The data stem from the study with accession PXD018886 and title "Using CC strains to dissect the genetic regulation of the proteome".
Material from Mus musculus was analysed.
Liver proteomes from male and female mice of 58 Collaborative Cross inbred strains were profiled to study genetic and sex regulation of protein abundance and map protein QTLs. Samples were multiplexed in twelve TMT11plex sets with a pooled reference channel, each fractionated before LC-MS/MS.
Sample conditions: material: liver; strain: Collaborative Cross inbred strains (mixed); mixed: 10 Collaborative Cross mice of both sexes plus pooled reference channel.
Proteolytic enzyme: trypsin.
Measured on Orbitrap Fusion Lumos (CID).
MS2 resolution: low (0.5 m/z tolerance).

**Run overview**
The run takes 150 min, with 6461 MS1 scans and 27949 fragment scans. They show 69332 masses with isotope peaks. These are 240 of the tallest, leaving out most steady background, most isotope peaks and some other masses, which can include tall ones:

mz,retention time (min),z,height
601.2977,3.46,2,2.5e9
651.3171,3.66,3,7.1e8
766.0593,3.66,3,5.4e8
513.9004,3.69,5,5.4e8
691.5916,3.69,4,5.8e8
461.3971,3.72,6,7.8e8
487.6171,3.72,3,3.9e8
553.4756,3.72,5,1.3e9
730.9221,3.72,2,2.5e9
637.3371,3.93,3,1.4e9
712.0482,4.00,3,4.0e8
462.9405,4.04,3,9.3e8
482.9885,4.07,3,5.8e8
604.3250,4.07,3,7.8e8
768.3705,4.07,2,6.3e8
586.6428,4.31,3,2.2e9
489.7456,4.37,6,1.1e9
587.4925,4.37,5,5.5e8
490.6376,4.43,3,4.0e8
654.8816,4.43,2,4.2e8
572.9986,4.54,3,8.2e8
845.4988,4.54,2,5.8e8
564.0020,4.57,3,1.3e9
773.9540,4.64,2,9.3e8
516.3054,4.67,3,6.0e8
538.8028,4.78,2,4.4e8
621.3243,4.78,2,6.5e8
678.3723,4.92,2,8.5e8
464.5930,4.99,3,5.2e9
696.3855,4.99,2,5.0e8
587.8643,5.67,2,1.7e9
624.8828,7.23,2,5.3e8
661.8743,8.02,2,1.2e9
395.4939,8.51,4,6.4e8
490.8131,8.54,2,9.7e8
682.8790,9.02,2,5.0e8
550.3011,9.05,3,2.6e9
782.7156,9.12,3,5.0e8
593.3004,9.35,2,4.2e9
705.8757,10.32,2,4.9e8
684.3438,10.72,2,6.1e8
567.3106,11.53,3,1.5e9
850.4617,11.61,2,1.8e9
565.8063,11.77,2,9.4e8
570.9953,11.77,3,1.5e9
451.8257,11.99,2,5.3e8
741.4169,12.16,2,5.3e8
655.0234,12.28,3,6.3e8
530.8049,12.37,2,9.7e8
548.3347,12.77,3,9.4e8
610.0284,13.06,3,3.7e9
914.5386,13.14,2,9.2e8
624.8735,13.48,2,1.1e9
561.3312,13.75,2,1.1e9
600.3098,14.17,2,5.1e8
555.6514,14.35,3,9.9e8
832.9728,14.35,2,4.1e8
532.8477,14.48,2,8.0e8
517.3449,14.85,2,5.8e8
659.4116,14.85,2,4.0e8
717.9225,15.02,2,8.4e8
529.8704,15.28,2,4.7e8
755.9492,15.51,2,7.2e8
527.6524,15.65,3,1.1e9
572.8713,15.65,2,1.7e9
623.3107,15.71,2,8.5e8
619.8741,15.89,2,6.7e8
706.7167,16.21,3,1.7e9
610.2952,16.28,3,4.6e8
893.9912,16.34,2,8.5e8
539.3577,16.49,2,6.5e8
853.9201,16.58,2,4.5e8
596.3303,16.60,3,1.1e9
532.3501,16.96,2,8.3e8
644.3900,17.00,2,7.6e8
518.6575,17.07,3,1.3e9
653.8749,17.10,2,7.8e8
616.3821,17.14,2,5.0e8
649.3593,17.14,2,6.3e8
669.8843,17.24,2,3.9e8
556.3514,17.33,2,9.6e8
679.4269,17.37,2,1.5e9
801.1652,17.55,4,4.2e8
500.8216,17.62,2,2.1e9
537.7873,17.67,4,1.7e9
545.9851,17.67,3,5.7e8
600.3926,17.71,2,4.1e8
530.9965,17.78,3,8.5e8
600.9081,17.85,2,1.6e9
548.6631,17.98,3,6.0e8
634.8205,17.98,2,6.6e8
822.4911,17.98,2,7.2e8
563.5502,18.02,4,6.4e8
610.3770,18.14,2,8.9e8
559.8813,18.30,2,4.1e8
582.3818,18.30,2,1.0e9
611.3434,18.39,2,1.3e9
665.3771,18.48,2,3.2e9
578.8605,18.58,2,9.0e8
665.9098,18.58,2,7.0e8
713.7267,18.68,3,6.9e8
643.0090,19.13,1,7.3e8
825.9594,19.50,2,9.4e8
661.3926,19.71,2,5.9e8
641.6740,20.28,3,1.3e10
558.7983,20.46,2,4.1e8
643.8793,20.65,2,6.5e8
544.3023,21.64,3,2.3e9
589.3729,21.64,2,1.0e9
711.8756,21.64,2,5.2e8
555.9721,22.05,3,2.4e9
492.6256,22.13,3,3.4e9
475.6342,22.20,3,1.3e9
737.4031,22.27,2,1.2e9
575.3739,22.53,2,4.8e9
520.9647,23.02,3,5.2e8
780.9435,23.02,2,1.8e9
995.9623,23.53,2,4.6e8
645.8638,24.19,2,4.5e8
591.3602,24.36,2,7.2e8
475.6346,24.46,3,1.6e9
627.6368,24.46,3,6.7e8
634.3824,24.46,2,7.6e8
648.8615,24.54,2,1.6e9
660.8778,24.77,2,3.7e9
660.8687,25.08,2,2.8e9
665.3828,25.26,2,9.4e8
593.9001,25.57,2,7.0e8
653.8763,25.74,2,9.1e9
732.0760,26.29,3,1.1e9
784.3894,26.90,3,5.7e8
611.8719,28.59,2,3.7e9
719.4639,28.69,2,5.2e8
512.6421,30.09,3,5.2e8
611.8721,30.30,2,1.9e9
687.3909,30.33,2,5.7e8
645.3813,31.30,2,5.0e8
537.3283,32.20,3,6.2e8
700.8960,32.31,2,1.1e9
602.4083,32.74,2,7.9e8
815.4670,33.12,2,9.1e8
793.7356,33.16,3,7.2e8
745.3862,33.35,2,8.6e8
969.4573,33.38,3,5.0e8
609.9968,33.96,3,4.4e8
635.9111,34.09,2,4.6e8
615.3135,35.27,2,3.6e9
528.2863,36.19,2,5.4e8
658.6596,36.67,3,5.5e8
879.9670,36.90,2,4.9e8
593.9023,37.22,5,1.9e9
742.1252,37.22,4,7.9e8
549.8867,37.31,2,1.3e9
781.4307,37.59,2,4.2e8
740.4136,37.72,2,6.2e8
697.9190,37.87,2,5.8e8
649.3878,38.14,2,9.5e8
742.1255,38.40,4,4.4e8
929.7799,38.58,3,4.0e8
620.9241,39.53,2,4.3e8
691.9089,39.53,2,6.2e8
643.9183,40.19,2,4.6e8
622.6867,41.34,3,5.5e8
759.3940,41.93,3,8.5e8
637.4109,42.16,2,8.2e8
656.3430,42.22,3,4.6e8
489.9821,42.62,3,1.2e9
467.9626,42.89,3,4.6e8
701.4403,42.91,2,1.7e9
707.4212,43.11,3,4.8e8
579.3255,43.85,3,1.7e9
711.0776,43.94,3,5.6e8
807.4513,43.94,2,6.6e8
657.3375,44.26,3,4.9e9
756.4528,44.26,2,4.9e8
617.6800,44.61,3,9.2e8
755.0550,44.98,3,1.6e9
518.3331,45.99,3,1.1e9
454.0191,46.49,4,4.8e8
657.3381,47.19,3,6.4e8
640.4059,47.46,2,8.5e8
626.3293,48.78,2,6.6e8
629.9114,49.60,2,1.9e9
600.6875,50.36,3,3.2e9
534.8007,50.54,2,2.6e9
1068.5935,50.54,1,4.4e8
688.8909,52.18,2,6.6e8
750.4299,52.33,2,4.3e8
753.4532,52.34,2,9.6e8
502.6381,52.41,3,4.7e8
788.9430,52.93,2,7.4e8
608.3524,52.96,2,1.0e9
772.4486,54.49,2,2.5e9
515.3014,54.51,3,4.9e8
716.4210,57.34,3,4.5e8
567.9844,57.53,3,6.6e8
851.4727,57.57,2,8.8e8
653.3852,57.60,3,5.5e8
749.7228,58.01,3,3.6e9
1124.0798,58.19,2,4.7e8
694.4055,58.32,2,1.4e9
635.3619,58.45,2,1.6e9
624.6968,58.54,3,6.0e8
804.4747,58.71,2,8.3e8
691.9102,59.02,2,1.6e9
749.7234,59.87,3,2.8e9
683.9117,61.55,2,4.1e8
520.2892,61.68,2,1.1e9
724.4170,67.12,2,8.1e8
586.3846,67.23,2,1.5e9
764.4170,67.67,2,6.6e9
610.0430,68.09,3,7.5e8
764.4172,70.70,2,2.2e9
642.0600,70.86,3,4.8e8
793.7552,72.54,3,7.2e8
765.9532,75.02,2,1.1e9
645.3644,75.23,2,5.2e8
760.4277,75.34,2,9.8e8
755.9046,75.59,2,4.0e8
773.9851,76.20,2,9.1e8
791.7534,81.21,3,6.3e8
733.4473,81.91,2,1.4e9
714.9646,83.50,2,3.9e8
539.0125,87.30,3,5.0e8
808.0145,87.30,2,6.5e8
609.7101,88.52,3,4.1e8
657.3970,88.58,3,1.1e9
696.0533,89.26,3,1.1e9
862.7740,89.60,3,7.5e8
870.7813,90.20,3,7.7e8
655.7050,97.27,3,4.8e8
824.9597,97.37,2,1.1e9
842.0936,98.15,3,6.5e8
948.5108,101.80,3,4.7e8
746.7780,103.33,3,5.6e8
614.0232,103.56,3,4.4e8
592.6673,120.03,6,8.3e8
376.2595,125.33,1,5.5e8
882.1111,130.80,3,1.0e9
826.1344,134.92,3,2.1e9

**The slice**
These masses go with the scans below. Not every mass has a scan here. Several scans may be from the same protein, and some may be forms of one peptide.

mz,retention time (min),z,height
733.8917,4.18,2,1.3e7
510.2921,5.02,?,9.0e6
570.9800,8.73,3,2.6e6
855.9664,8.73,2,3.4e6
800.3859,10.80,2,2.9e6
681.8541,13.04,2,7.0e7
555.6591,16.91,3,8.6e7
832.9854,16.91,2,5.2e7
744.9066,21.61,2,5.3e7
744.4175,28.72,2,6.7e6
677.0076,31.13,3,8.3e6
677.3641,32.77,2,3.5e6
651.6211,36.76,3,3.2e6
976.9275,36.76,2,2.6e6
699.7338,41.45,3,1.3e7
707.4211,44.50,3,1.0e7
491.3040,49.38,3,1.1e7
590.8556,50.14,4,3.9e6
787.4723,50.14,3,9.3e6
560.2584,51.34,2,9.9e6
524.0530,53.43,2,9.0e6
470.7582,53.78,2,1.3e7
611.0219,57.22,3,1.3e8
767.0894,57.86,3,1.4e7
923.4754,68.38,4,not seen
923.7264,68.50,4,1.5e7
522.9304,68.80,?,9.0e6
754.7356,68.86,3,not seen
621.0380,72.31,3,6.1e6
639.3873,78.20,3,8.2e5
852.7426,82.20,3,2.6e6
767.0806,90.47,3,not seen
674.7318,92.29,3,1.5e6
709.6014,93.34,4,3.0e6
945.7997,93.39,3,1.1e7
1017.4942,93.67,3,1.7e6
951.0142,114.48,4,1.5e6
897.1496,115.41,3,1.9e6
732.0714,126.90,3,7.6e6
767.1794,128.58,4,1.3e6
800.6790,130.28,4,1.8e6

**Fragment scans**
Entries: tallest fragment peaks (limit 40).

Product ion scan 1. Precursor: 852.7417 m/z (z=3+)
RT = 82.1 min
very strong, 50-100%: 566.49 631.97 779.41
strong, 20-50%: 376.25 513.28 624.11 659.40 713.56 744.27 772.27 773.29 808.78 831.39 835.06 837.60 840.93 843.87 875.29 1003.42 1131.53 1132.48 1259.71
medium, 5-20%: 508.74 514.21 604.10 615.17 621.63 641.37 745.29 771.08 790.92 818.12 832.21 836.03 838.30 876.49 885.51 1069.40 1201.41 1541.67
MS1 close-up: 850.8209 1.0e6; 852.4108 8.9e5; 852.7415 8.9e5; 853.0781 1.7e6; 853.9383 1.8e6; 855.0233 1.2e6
Match: [TMT6plex]-EQQEMQQMYDMIMQHK[TMT6plex] (confident, 99%)
From: SURP and G-patch domain-containing protein 1 (Sugp1, Q8CH02)
Ions assigned:
376.25 → y1
508.74 → y6^2
513.28 → y2
514.21 → y2 iso1
566.49 → y7^2 or b7^2
615.17 → b3
631.97 → b8^2
641.37 → y3
713.56 → y9^2 or b9^2
744.27 → b4
745.29 → b4 iso1
771.08 → b10^2
772.27 → y4
773.29 → y4 iso1
875.29 → b5
876.49 → b5 iso1
885.51 → y5
1003.42 → b6
1131.53 → y7 or b7

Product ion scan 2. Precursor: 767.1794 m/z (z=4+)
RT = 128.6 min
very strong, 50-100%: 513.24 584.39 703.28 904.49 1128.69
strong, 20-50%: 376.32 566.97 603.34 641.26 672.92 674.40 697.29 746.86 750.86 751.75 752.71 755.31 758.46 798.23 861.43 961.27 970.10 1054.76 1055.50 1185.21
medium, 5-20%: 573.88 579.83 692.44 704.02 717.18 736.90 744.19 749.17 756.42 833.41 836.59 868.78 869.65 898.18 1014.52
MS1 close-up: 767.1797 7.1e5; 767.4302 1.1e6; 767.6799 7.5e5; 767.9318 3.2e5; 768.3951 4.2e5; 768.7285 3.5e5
Match: [TMT6plex]-TLDDTK[TMT6plex]PDGTYAAIMGFILAHK[TMT6plex] (confident, 99%)
From: Amine oxidase [flavin-containing] B (Maob, Q8BW75)
Ions assigned:
376.32 → y1
513.24 → y2
566.97 → b6^2
584.39 → y3
672.92 → b8^2
674.40 → b4
697.29 → y4
798.23 → y18^3
833.41 → b11^2 or y13^2
836.59 → y19^3
861.43 → y14^2
868.78 → b12^2 or y20-H2O^3
904.49 → b13^2
961.27 → b14^2
1014.52 → y7
1055.50 → b16^2
1128.69 → b17^2
1185.21 → b18^2

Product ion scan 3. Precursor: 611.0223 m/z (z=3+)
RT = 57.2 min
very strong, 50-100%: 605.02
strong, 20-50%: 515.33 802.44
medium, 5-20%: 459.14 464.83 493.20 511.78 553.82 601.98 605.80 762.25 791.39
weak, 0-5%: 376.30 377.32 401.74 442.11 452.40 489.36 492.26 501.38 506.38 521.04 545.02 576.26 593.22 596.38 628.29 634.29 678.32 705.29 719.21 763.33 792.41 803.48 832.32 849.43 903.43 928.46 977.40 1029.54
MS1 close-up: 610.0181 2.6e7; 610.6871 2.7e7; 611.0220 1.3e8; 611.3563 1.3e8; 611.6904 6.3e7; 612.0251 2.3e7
Match: [TMT6plex]-FPGFIHTPESLK[TMT6plex] (confident, 99%)
From: Sulfotransferase (Sult5a1, Q91X36)
Ions assigned:
376.30 → y1
401.74 → y5^2
452.40 → y6^2
464.83 → b6^2
489.36 → y2
515.33 → b7^2
576.26 → y3
605.02 → prec-H2O^3
628.29 → b9^2
678.32 → b4
705.29 → y4
791.39 → b5
792.41 → b5 iso1
802.44 → y5
803.48 → y5 iso1
903.43 → y6
928.46 → b6
1029.54 → b7

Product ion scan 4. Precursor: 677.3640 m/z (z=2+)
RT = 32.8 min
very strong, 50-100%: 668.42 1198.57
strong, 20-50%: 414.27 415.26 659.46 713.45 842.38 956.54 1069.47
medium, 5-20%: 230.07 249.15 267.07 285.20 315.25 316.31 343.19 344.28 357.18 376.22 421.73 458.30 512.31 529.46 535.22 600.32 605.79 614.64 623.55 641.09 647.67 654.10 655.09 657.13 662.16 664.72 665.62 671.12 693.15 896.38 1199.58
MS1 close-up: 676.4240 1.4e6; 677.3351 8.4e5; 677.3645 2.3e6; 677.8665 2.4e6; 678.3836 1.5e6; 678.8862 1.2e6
Match: [TMT6plex]-LDAAIENIEH (confident, 99%)
From: Leucine-rich PPR motif-containing protein, mitochondrial (Lrpprc, Q6PB66)
Ions assigned:
267.07 → y2-H2O
285.20 → y2
315.25 → a1
343.19 → b1
458.30 → b2
512.31 → y4
529.46 → b3
600.32 → b4
641.09 → y5
668.42 → prec-H2O^2
713.45 → b5
842.38 → b6
896.38 → y8
956.54 → b7
1069.47 → b8
1198.57 → b9
1199.58 → b9 iso1

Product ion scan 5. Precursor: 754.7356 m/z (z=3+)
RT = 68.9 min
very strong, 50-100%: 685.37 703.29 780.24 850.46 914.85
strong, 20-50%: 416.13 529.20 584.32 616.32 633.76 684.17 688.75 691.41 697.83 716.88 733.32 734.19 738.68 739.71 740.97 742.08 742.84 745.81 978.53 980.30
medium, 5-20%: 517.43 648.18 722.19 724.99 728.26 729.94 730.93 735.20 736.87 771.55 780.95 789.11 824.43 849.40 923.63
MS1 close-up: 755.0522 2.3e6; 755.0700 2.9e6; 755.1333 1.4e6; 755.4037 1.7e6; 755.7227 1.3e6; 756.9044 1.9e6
Match: [TMT6plex]-LQITPDSNGEQFSSLIQR (confident, 99%)
From: E3 ubiquitin-protein ligase NEDD4-like (Nedd4l, Q8CFI0)
Ions assigned:
416.13 → y3
529.20 → y4
584.32 → b3
616.32 → y5
633.76 → b10-H2O^2
685.37 → b4
697.83 → b11-H2O^2
703.29 → y6
740.97 → y13^2
771.55 → b12-H2O^2
780.24 → b12^2
850.46 → y7
914.85 → b15-H2O^2
978.53 → y8

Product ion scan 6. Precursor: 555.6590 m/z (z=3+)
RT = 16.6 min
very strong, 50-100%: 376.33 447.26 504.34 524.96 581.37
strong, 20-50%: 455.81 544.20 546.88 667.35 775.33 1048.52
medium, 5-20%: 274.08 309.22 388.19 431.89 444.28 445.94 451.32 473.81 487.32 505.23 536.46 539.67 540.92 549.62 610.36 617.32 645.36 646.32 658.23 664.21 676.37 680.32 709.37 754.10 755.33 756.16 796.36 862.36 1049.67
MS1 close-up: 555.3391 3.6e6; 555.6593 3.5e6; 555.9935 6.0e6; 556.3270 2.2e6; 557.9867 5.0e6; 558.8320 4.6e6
Match: [TMT6plex]-VSPYVSGEIQK[TMT6plex] (confident, 99%)
From: Interferon-induced 35 kDa protein homolog (Ifi35, Q9D8C4)
Ions assigned:
309.22 → y3^2
376.33 → y1
431.89 → b6^2
445.94 → y6^2
451.32 → b7-H2O^2
487.32 → y2-NH3
504.34 → y2
505.23 → y2 iso1
524.96 → b8^2
549.62 → prec-H2O^3
581.37 → b9^2
617.32 → y3
645.36 → b10^2
658.23 → b4-H2O
676.37 → b4
775.33 → b5
862.36 → b6
1048.52 → b8
1049.67 → b8 iso1

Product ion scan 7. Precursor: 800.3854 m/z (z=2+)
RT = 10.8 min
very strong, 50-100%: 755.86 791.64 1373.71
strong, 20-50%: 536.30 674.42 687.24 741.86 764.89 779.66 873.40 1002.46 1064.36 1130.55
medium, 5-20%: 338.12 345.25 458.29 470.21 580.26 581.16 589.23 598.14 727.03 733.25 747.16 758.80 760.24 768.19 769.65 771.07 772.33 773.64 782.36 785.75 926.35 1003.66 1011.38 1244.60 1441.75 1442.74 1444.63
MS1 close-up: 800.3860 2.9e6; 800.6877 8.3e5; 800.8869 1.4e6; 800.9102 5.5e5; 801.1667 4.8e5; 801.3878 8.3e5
Match: [TMT6plex]-DLMGNIEQNEHA (confident, 99%)
From: Macrophage mannose receptor 1 (Mrc1, Q61830)
Ions assigned:
338.12 → y3-H2O
345.25 → b1
458.29 → b2
470.21 → y4
580.26 → y5-H2O
589.23 → b3
598.14 → y5
755.86 → b11^2
760.24 → b5
791.64 → prec-H2O^2
873.40 → b6
1002.46 → b7
1011.38 → y9
1130.55 → b8
1244.60 → b9
1373.71 → b10

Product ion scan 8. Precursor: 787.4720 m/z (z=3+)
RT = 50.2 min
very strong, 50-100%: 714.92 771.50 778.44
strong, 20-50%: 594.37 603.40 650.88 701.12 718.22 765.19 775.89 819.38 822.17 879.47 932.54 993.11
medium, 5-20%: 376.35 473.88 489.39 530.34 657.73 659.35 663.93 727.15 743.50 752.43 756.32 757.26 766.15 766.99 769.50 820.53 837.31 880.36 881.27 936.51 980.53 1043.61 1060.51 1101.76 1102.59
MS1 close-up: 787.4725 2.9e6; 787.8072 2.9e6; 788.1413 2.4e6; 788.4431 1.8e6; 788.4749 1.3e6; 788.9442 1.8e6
Match: [TMT6plex]-K[TMT6plex]ETELQLQLTDNLK[TMT6plex] (confident, 99%)
From: FK506-binding protein 15 (Fkbp15, Q6P9Q6)
Ions assigned:
376.35 → y1
473.88 → b4^2
489.39 → y2
530.34 → b5^2
594.37 → b6^2
603.40 → y3
650.88 → b7^2
714.92 → b8^2
718.22 → y4
771.50 → b9^2
819.38 → y5
820.53 → y5 iso1
822.17 → b10^2
879.47 → b11^2
932.54 → y6
936.51 → b12^2
993.11 → b13^2
1060.51 → y7

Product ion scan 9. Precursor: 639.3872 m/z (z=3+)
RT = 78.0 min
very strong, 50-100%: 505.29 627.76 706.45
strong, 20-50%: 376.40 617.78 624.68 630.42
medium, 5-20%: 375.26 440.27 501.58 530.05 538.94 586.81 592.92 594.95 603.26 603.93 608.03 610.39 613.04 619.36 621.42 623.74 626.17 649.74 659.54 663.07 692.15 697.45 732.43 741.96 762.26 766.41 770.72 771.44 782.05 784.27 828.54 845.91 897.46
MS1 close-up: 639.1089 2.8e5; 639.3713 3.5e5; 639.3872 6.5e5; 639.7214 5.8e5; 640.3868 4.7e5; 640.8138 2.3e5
Match: [TMT6plex]-LLLQSIGETNIEK[TMT6plex] (confident, 99%)
From: Zinc finger CCHC domain-containing protein 10 (Zcchc10, Q9CX48)
Ions assigned:
376.40 → y1
440.27 → b6-H2O^2
505.29 → y2
592.92 → b9^2
610.39 → y9^2
697.45 → b4
706.45 → b11^2
732.43 → y4
766.41 → b5-H2O
897.46 → b6

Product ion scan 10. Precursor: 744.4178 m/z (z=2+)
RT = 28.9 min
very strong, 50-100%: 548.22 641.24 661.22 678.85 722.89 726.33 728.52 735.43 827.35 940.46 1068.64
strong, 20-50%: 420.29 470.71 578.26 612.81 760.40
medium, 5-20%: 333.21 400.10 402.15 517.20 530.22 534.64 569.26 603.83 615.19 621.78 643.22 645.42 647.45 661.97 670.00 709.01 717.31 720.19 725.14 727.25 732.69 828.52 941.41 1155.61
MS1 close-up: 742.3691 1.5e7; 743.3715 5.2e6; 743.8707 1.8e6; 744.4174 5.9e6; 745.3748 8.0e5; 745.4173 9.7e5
Match: [TMT6plex]-EQQIVIQSSGGL (confident, 99%)
From: Stress-70 protein, mitochondrial (Hspa9, P38647)
Ions assigned:
333.21 → y4
402.15 → y5-H2O
420.29 → y5
530.22 → y6-H2O
548.22 → y6
615.19 → b3
643.22 → y7-H2O
661.22 → y7
728.52 → b4
735.43 → prec-H2O^2
760.40 → y8
827.35 → b5
828.52 → b5 iso1
940.46 → b6
941.41 → b6 iso1
1068.64 → b7
1155.61 → b8

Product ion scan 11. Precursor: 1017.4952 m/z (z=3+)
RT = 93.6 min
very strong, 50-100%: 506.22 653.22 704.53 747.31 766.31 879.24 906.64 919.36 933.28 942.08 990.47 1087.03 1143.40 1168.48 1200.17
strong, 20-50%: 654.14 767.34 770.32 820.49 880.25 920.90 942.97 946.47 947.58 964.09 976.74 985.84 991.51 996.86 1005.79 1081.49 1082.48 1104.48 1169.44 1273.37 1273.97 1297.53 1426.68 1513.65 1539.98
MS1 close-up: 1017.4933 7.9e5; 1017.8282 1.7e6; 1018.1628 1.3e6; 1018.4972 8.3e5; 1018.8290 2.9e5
Match: [TMT6plex]-PYGTVTAANSSFLTDGASAMLIM[Oxidation]SEDR (fairly confident, 90%)
From: Trifunctional enzyme subunit beta, mitochondrial (Hadhb, Q99JY0)
Ions assigned:
506.22 → y4
653.22 → y5
747.31 → b5
766.31 → y6
767.34 → y6 iso1
770.32 → b13^2
820.49 → b14^2
879.24 → y7
880.25 → y7 iso1
906.64 → b16^2
919.36 → b7
942.08 → b17^2
976.74 → b18-H2O^2
985.84 → b18^2
990.47 → b8
991.51 → b8 iso1
1081.49 → y9
1082.48 → y9 iso1
1104.48 → b9
1168.48 → y10
1169.44 → y10 iso1
1273.37 → b23^2

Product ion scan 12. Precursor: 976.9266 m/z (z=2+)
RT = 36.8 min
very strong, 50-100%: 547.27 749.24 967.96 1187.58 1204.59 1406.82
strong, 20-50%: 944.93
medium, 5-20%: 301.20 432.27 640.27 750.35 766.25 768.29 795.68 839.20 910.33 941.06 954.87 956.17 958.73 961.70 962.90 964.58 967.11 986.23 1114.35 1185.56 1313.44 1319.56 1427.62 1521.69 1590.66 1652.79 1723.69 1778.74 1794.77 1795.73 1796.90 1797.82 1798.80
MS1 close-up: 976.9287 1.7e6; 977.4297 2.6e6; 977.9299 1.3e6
Match: [TMT6plex]-AMDSDW[Dioxidation]FAQNYMGR (fairly confident, 90%)
From: Trifunctional enzyme subunit beta, mitochondrial (Hadhb, Q99JY0)
Ions assigned:
301.20 → b1
432.27 → b2
547.27 → b3
640.27 → y5
749.24 → b5
768.29 → y6
839.20 → y7
967.11 → b6
967.96 → prec-H2O^2
986.23 → y8
1114.35 → b7
1185.56 → b8
1204.59 → y9
1313.44 → b9
1319.56 → y10
1406.82 → y11
1427.62 → b10
1521.69 → y12
1590.66 → b11
1652.79 → y13
1778.74 → b13

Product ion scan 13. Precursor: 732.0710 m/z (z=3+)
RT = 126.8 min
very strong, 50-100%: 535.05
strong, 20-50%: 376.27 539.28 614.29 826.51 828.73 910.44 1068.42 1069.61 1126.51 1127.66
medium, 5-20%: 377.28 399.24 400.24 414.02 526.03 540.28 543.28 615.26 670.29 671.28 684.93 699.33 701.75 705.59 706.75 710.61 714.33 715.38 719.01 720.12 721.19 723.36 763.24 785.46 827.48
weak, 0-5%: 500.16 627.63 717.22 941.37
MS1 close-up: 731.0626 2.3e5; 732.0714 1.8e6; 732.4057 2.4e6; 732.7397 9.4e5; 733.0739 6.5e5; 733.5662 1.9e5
Match: no confident match

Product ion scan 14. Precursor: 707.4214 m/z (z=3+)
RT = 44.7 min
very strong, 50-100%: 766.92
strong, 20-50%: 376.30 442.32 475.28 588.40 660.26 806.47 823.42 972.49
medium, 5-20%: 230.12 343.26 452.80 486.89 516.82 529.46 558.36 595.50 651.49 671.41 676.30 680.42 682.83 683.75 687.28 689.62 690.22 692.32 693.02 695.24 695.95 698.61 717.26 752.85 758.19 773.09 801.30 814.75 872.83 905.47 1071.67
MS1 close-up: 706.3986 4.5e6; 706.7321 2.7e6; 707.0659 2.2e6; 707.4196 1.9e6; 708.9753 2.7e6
Match: [TMT6plex]-PVIHIDQTGENVIVK[TMT6plex] (confident, 99%)
From: Amine oxidase [flavin-containing] B (Maob, Q8BW75)
Ions assigned:
376.30 → y1
452.80 → b6^2
475.28 → y2
516.82 → b7^2
558.36 → b8-H2O^2
588.40 → y3
651.49 → b10-H2O^2
660.26 → b10^2
676.30 → b4
687.28 → y4
717.26 → b11^2
766.92 → b12^2
801.30 → y5
823.42 → b13^2
872.83 → b14^2

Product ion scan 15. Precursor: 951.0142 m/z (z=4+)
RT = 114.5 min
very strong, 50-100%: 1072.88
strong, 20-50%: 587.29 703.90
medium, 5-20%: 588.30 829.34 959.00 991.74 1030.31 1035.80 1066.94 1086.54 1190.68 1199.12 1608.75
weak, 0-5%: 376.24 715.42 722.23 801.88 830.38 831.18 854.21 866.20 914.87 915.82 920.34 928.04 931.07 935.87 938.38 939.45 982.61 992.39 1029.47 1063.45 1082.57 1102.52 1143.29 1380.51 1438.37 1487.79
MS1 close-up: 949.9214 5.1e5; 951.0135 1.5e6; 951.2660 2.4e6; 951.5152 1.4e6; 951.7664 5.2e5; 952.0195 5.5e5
Match: [TMT6plex]-AIIHAINDDNVPGLQHLLGSLSSYDVNQPNK[TMT6plex] (fairly confident, 90%)
From: Death-associated protein kinase 1 (Dapk1, Q80YE7)
Ions assigned:
376.24 → y1
587.29 → y3
588.30 → y3 iso1
715.42 → y4
829.34 → y5
991.74 → b26^3 or y16-H2O^2
1082.57 → b18^2
1086.54 → y28-H2O^3 or y28-NH3^3
1199.12 → y20^2
1380.51 → y10

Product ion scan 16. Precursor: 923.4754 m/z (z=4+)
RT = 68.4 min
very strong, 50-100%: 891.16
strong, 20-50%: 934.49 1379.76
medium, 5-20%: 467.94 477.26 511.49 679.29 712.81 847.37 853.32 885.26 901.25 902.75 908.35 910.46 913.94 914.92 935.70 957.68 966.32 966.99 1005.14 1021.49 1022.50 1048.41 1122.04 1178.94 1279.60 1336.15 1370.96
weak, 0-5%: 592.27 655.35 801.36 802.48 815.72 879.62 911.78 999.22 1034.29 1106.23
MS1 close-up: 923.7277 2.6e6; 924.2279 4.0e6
Match: [TMT6plex]-HALHIPQEATFENTLYFNSNLSPGTSDTK[TMT6plex] (confident, 99%)
From: Macrophage mannose receptor 1 (Mrc1, Q61830)
Ions assigned:
467.94 → y7^2
477.26 → y2
592.27 → y3
679.29 → y4
801.36 → b5
802.48 → b12^2
853.32 → b20^3
891.16 → b21^3
910.46 → b14^2
934.49 → y7
957.68 → b15-H2O^2
966.99 → b15^2
1021.49 → y8
1022.50 → y8 iso1
1048.41 → b16^2
1122.04 → b17^2
1279.60 → b20^2
1336.15 → b21^2

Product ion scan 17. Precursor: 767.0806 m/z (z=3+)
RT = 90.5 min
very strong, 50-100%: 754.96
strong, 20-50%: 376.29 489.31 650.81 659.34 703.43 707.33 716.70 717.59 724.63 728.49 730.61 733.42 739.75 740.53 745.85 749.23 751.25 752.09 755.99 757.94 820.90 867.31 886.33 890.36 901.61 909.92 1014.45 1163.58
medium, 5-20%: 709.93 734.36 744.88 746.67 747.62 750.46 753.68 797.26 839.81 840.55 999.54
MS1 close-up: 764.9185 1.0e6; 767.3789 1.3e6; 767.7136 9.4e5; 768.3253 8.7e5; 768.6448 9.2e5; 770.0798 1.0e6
Match: [TMT6plex]-AFSGLESLEHLNLGENAIR (fairly confident, 90%)
From: Leucine-rich repeats and immunoglobulin-like domains protein 1 (Lrig1, P70193)
Ions assigned:
489.31 → y13^3
650.81 → b10^2
659.34 → y6
707.33 → b11^2
733.42 → y13^2
820.90 → b13^2
840.55 → b14-H2O^2
886.33 → y8
999.54 → y9
1163.58 → b9

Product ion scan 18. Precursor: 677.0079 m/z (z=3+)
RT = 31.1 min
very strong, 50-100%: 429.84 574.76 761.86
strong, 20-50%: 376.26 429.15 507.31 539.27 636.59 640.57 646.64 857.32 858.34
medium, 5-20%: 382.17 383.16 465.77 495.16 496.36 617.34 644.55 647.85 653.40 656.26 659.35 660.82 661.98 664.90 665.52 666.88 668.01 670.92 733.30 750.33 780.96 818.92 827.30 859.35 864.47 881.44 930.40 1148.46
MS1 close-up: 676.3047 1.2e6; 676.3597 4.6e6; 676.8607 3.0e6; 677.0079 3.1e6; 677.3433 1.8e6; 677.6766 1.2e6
Match: [TMT6plex]-NC[Carbamidomethyl]IGQQFAMNEMK[TMT6plex] (confident, 99%)
From: Cytochrome P450 4B1 (Cyp4b1, Q64462)
Ions assigned:
376.26 → y1
465.77 → b6^2
507.31 → y2
539.27 → b7^2
574.76 → b8^2
617.34 → b3
636.59 → y3
640.57 → b9^2
656.26 → b4-H2O
733.30 → y4-NH3
750.33 → y4
761.86 → b11^2
827.30 → b12^2
864.47 → y5-NH3
881.44 → y5
930.40 → b6
1148.46 → b8

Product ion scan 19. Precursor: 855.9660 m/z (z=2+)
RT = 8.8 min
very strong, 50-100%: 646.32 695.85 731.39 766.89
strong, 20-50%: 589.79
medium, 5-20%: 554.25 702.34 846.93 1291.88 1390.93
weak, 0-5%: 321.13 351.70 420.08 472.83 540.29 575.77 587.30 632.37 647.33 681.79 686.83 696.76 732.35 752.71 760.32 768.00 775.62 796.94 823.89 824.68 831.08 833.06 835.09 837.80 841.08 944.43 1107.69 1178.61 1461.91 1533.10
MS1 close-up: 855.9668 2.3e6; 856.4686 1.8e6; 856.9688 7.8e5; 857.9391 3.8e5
Match: [TMT6plex]-K[TMT6plex]DGGQYALVAAC[Carbamidomethyl] (confident, 99%)
From: Trifunctional enzyme subunit beta, mitochondrial (Hadhb, Q99JY0)
Ions assigned:
321.13 → y3
554.25 → b6^2
589.79 → b7^2
646.32 → b8^2
695.85 → b9^2
702.34 → b2
731.39 → a3
766.89 → b11^2
846.93 → prec-H2O^2
944.43 → b5
1107.69 → b6
1178.61 → b7
1291.88 → b8
1390.93 → b9
1461.91 → b10

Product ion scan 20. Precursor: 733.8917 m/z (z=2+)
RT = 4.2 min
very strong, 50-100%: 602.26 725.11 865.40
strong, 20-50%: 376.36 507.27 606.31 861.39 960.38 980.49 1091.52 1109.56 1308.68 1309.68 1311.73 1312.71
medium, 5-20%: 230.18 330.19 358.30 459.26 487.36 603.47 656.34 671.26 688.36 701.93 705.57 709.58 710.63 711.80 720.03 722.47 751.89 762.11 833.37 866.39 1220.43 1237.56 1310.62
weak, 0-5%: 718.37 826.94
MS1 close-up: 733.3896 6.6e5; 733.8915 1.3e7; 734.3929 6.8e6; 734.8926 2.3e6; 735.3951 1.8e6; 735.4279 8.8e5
Match: [TMT6plex]-QEDC[Carbamidomethyl]VVMK[TMT6plex] (confident, 99%)
From: Macrophage mannose receptor 1 (Mrc1, Q61830)
Ions assigned:
330.19 → a1
358.30 → b1
376.36 → y1
459.26 → a2
487.36 → b2
507.27 → y2
602.26 → b3
606.31 → y3
688.36 → y4-NH3
705.57 → y4
725.11 → prec-H2O^2
762.11 → b4
833.37 → a5
861.39 → b5
865.40 → y5
866.39 → y5 iso1
960.38 → b6
980.49 → y6
1091.52 → b7
1109.56 → y7

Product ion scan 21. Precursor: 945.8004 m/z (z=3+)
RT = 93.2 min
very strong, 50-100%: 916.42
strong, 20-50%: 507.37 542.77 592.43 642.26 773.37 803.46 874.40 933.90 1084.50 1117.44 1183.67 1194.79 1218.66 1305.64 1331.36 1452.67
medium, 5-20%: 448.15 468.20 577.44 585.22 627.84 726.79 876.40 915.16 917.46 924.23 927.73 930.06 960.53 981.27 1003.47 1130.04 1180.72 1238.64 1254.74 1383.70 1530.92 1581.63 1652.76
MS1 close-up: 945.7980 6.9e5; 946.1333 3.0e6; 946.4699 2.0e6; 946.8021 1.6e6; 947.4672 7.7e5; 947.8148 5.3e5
Match: [TMT6plex]-FLSPELPAVAEFSTNETMGHSADR (confident, 99%)
From: Trifunctional enzyme subunit beta, mitochondrial (Hadhb, Q99JY0)
Ions assigned:
448.15 → y4
507.37 → b7^2
577.44 → b3
585.22 → y5
592.43 → b9^2
627.84 → b10^2
642.26 → y6
726.79 → y13^2
773.37 → y7
803.46 → b5
874.40 → y8
876.40 → y16^2
916.42 → b6
917.46 → b6 iso1
960.53 → y18^2
1003.47 → y9
1084.50 → b8
1117.44 → y10
1130.04 → y21^2
1183.67 → b9
1194.79 → b20^2
1218.66 → y11
1254.74 → b10
1305.64 → y12
1331.36 → b23^2
1383.70 → b11
1452.67 → y13
1530.92 → b12
1581.63 → y14
1652.76 → y15

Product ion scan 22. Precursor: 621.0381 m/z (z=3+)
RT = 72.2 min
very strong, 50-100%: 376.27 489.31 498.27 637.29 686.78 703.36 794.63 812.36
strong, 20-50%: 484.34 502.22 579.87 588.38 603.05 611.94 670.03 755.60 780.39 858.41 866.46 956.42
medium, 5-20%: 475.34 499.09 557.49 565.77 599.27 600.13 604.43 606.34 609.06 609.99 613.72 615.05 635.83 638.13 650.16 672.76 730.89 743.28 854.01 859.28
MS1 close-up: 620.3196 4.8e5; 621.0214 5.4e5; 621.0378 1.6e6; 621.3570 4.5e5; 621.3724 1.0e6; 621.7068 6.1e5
Match: [TMT6plex]-LLTPGFHYDVLK[TMT6plex] (confident, 99%)
From: Cytochrome P450 4B1 (Cyp4b1, Q64462)
Ions assigned:
376.27 → y1
489.31 → y2
498.27 → b7^2
502.22 → y6^2
579.87 → b8^2
588.38 → y3
604.43 → y8^2
615.05 → prec-H2O^3
637.29 → b9^2
686.78 → b10^2
703.36 → y4
743.28 → b11^2
858.41 → b6
859.28 → b6 iso1
866.46 → y5

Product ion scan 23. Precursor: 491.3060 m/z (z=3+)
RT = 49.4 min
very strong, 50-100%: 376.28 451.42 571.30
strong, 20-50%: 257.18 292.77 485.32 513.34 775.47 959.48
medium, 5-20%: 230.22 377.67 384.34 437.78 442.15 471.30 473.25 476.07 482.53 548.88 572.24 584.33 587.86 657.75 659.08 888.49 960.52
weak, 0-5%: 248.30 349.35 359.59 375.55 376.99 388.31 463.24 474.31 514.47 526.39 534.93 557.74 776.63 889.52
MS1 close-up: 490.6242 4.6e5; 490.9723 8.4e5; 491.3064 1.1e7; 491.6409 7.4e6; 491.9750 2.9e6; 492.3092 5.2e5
Match: [TMT6plex]-IIDFGLAHK[TMT6plex] (confident, 99%)
From: Death-associated protein kinase 1 (Dapk1, Q80YE7)
Ions assigned:
257.18 → y2^2
292.77 → y3^2
349.35 → y4^2
359.59 → b4^2
376.28 → y1
377.67 → y5^2
388.31 → b5^2
451.42 → y6^2
471.30 → b7-H2O^2
485.32 → prec-H2O^3
513.34 → y2
514.47 → y2 iso1
548.88 → b8^2
571.30 → b3
572.24 → b3 iso1
584.33 → y3
775.47 → b5
776.63 → b5 iso1
888.49 → b6
889.52 → b6 iso1
959.48 → b7
960.52 → b7 iso1

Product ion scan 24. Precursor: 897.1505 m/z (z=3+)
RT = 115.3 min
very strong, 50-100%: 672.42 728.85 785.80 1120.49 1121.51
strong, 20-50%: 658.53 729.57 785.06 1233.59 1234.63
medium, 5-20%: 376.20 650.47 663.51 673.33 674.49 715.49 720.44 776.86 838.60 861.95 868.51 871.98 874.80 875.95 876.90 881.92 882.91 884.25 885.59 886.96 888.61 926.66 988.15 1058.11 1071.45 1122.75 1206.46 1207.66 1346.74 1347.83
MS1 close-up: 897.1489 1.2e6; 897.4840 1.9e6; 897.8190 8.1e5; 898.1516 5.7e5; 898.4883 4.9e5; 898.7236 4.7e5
Match: [TMT6plex]-LGQGLC[Carbamidomethyl]SFNHLLPTEYIQTLR (fairly confident, 90%)
From: Uncharacterized aarF domain-containing protein kinase 5 (Adck5, Q80V03)
Ions assigned:
663.51 → b10-H2O^2
672.42 → b10^2
728.85 → b11^2
785.80 → b12^2
884.25 → b14^2
1120.49 → y9
1121.51 → y9 iso1
1206.46 → b9
1233.59 → y10
1346.74 → y11

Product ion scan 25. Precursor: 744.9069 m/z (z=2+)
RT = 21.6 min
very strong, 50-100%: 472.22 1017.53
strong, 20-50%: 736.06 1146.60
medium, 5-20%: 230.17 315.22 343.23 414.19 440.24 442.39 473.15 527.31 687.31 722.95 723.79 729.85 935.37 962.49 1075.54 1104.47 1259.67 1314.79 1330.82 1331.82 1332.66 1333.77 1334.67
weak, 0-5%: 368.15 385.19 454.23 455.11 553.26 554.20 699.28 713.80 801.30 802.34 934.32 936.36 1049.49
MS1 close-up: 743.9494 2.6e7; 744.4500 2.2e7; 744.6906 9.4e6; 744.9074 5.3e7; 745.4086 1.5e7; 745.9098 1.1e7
Match: [TMT6plex]-IALC[Carbamidomethyl]NTDSPLR (confident, 99%)
From: Small ribosomal subunit protein uS2 (Rpsa, P14206)
Ions assigned:
315.22 → a1
343.23 → b1
368.15 → y3-NH3
385.19 → y3
414.19 → b2
454.23 → y4-H2O
455.11 → y4-NH3
472.22 → y4
473.15 → y4 iso1
527.31 → b3
687.31 → b4
736.06 → prec-H2O^2
801.30 → b5
962.49 → y8
1017.53 → b7
1075.54 → y9
1104.47 → b8
1146.60 → y10
1314.79 → b10

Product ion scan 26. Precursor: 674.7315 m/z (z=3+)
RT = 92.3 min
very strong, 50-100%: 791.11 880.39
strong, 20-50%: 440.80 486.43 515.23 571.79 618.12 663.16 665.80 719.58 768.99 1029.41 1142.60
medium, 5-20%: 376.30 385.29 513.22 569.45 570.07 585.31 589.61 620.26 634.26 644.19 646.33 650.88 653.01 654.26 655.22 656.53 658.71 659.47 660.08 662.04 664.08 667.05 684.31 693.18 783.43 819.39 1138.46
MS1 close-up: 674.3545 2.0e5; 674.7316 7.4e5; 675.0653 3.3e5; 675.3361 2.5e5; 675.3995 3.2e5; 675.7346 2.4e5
Match: [TMT6plex]-LLQDSQDIPVVVTPLR (confident, 99%)
From: ALS2 C-terminal-like protein (Als2cl, Q60I26)
Ions assigned:
385.29 → y3
440.80 → y8^2
486.43 → y4
571.79 → b8^2
585.31 → y5
620.26 → b9^2
684.31 → y6
719.58 → b11^2 or y13^2
768.99 → b12^2
783.43 → y7
819.39 → b13^2
880.39 → y8
1029.41 → b7
1142.60 → b8

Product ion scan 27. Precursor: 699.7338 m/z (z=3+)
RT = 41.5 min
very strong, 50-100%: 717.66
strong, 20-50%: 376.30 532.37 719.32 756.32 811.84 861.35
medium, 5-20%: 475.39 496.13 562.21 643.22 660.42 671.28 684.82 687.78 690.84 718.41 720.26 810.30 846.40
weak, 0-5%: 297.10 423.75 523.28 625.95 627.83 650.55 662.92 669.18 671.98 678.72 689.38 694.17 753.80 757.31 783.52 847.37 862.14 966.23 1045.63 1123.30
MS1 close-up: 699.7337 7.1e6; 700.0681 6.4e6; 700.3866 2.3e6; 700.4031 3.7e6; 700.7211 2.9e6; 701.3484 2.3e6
Match: [TMT6plex]-AQDVLPAQAQWQGVK[TMT6plex] (confident, 99%)
From: Conserved oligomeric Golgi complex subunit 1 (Cog1, Q9Z160)
Ions assigned:
376.30 → y1
423.75 → y5^2
475.39 → y2
523.28 → y7^2
532.37 → y3
562.21 → b9^2
643.22 → b4
660.42 → y4
671.28 → y10^2
719.32 → b11^2
756.32 → b5
757.31 → b5 iso1
783.52 → b12^2
811.84 → b13^2
846.40 → y5
847.37 → y5 iso1
861.35 → b14^2
1045.63 → y7

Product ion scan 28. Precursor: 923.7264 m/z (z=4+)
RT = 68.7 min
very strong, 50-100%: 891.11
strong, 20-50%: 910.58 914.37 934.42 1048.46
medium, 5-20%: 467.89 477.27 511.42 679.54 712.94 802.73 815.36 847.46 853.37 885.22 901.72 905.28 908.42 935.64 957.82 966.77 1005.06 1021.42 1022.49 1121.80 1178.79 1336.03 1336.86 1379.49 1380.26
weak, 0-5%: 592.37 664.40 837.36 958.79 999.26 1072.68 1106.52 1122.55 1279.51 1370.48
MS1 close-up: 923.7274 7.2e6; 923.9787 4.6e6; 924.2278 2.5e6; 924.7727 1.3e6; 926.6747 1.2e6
Match: [TMT6plex]-HALHIPQEATFENTLYFNSNLSPGTSDTK[TMT6plex] isolated at M+1 (leaning, 75%); [TMT6plex]-HALHIPQEATFEN[Deamidated]TLYFNSNLSPGTSDTK[TMT6plex] (doubtful, 10%)
Either deamidation, or the instrument picked a heavier isotope.
From: Macrophage mannose receptor 1 (Mrc1, Q61830)
Ions assigned (best match):
467.89 → y7^2
477.27 → y2
511.42 → y8^2
592.37 → y3
664.40 → b10^2
679.54 → y4
802.73 → b12^2
837.36 → y6
891.11 → b21^3
934.42 → y7
966.77 → b15^2
1021.42 → y8
1022.49 → y8 iso1
1048.46 → b16^2
1121.80 → b17^2
1178.79 → b18^2
1279.51 → b20^2
1336.03 → b21^2
1379.49 → b22^2

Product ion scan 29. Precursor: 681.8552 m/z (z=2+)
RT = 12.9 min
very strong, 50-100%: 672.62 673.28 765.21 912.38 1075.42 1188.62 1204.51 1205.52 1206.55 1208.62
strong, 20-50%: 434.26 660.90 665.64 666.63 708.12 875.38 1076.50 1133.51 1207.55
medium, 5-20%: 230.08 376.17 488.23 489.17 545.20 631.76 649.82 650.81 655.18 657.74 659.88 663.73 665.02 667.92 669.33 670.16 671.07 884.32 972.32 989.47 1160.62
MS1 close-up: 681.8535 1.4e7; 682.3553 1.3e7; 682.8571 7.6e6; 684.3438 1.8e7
Match: [TMT6plex]-GSNGYGFYLR (confident, 99%)
From: Na(+)/H(+) exchange regulatory cofactor NHE-RF3 (Pdzk1, Q9JIL4)
Ions assigned:
434.26 → y3-NH3
488.23 → b3
545.20 → b4
655.18 → y5
672.62 → prec-H2O^2
708.12 → b5
765.21 → b6
875.38 → y7
884.32 → a7
912.38 → b7
972.32 → y8-NH3
989.47 → y8
1075.42 → b8
1188.62 → b9

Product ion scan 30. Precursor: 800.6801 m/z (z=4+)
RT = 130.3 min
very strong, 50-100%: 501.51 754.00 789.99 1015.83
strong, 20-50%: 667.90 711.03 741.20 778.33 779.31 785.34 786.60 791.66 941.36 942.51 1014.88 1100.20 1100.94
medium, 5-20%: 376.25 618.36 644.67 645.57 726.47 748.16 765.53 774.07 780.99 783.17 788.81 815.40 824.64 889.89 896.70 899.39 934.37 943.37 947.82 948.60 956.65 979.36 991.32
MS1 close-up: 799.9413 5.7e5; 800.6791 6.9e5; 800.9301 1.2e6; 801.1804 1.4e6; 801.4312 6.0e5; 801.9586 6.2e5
Match: [TMT6plex]-GIISILDEEC[Carbamidomethyl]LRPGEATDLTFLEK[TMT6plex] plus a sodium ion in place of a proton (+21.982 Da), site not determined (fairly confident, 90%)
From: Unconventional myosin-Ic (Myo1c, Q9WTI7)
Ions assigned:
376.25 → y1
618.36 → y3
667.90 → y15^3
711.03 → y16^3
754.00 → y17^3
765.53 → y4
786.60 → y12^2
815.40 → b12^2
896.70 → y21^3
934.37 → y22^3
941.36 → b7
956.65 → b15^2
979.36 → y6

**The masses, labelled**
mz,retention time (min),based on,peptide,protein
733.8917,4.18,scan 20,[TMT6plex]-QEDC[Carbamidomethyl]VVMK[TMT6plex],Mrc1
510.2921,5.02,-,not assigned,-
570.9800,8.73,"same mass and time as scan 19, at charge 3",[TMT6plex]-K[TMT6plex]DGGQYALVAAC[Carbamidomethyl],Hadhb
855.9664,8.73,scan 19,[TMT6plex]-K[TMT6plex]DGGQYALVAAC[Carbamidomethyl],Hadhb
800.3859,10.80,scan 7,[TMT6plex]-DLMGNIEQNEHA,Mrc1
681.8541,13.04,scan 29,[TMT6plex]-GSNGYGFYLR,Pdzk1
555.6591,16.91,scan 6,[TMT6plex]-VSPYVSGEIQK[TMT6plex],Ifi35
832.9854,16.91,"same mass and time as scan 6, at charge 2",[TMT6plex]-VSPYVSGEIQK[TMT6plex],Ifi35
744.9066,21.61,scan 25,[TMT6plex]-IALC[Carbamidomethyl]NTDSPLR,Rpsa
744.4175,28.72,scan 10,[TMT6plex]-EQQIVIQSSGGL,Hspa9
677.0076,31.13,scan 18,[TMT6plex]-NC[Carbamidomethyl]IGQQFAMNEMK[TMT6plex],Cyp4b1
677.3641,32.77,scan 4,[TMT6plex]-LDAAIENIEH,Lrpprc
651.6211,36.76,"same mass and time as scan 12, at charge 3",[TMT6plex]-AMDSDW[Dioxidation]FAQNYMGR,Hadhb
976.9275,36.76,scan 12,[TMT6plex]-AMDSDW[Dioxidation]FAQNYMGR,Hadhb
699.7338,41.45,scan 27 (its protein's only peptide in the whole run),[TMT6plex]-AQDVLPAQAQWQGVK[TMT6plex],Cog1 (rests on one peptide)
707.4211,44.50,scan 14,[TMT6plex]-PVIHIDQTGENVIVK[TMT6plex],Maob
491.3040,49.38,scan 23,[TMT6plex]-IIDFGLAHK[TMT6plex],Dapk1
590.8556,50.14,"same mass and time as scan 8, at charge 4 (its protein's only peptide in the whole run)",[TMT6plex]-K[TMT6plex]ETELQLQLTDNLK[TMT6plex],Fkbp15 (rests on one peptide)
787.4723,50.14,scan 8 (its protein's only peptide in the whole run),[TMT6plex]-K[TMT6plex]ETELQLQLTDNLK[TMT6plex],Fkbp15 (rests on one peptide)
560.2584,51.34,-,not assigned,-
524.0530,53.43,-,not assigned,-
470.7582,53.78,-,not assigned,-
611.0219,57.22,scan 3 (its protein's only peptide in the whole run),[TMT6plex]-FPGFIHTPESLK[TMT6plex],Sult5a1 (rests on one peptide)
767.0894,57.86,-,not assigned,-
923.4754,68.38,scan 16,[TMT6plex]-HALHIPQEATFENTLYFNSNLSPGTSDTK[TMT6plex],Mrc1
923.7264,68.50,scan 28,[TMT6plex]-HALHIPQEATFENTLYFNSNLSPGTSDTK[TMT6plex] isolated at M+1 (uncertain),Mrc1
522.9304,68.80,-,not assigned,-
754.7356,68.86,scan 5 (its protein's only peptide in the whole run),[TMT6plex]-LQITPDSNGEQFSSLIQR,Nedd4l (rests on one peptide)
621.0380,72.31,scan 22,[TMT6plex]-LLTPGFHYDVLK[TMT6plex],Cyp4b1
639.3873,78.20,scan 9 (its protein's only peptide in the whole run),[TMT6plex]-LLLQSIGETNIEK[TMT6plex],Zcchc10 (rests on one peptide)
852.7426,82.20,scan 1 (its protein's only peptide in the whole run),[TMT6plex]-EQQEMQQMYDMIMQHK[TMT6plex],Sugp1 (rests on one peptide)
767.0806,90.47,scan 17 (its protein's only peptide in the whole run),[TMT6plex]-AFSGLESLEHLNLGENAIR,Lrig1 (rests on one peptide)
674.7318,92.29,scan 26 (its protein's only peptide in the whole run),[TMT6plex]-LLQDSQDIPVVVTPLR,Als2cl (rests on one peptide)
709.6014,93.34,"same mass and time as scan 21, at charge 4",[TMT6plex]-FLSPELPAVAEFSTNETMGHSADR,Hadhb
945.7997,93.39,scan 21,[TMT6plex]-FLSPELPAVAEFSTNETMGHSADR,Hadhb
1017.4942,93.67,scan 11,[TMT6plex]-PYGTVTAANSSFLTDGASAMLIM[Oxidation]SEDR,Hadhb
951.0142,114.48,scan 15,[TMT6plex]-AIIHAINDDNVPGLQHLLGSLSSYDVNQPNK[TMT6plex],Dapk1
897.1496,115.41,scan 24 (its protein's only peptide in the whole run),[TMT6plex]-LGQGLC[Carbamidomethyl]SFNHLLPTEYIQTLR,Adck5 (rests on one peptide)
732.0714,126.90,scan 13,not assigned,-
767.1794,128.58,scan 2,[TMT6plex]-TLDDTK[TMT6plex]PDGTYAAIMGFILAHK[TMT6plex],Maob
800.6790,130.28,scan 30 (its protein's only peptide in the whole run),[TMT6plex]-GIISILDEEC[Carbamidomethyl]LRPGEATDLTFLEK[TMT6plex] with a sodium ion in place of a proton (+21.982 Da); the site is not settled,Myo1c (rests on one peptide)

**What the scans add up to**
- Scans 2 and 14: 2 peptides of Amine oxidase [flavin-containing] B (Maob, Q8BW75). These scans cover residues 234-248 and 327-348 of its 520 residues.
- Scans 7, 16, 20 and 28: 3 peptides of Macrophage mannose receptor 1 (Mrc1, Q61830). These scans cover residues 460-467 and 1414-1454 of its 1456 residues.
- Scans 11, 12, 19 and 21: 4 peptides of Trifunctional enzyme subunit beta, mitochondrial (Hadhb, Q99JY0). These scans cover residues 207-230, 300-326, 393-406 and 448-459 of its 475 residues.
- Scans 15 and 23: 2 peptides of Death-associated protein kinase 1 (Dapk1, Q80YE7). These scans cover residues 159-167 and 347-377 of its 1442 residues.
- Scans 18 and 22: 2 peptides of Cytochrome P450 4B1 (Cyp4b1, Q64462). These scans cover residues 140-151 and 452-464 of its 511 residues.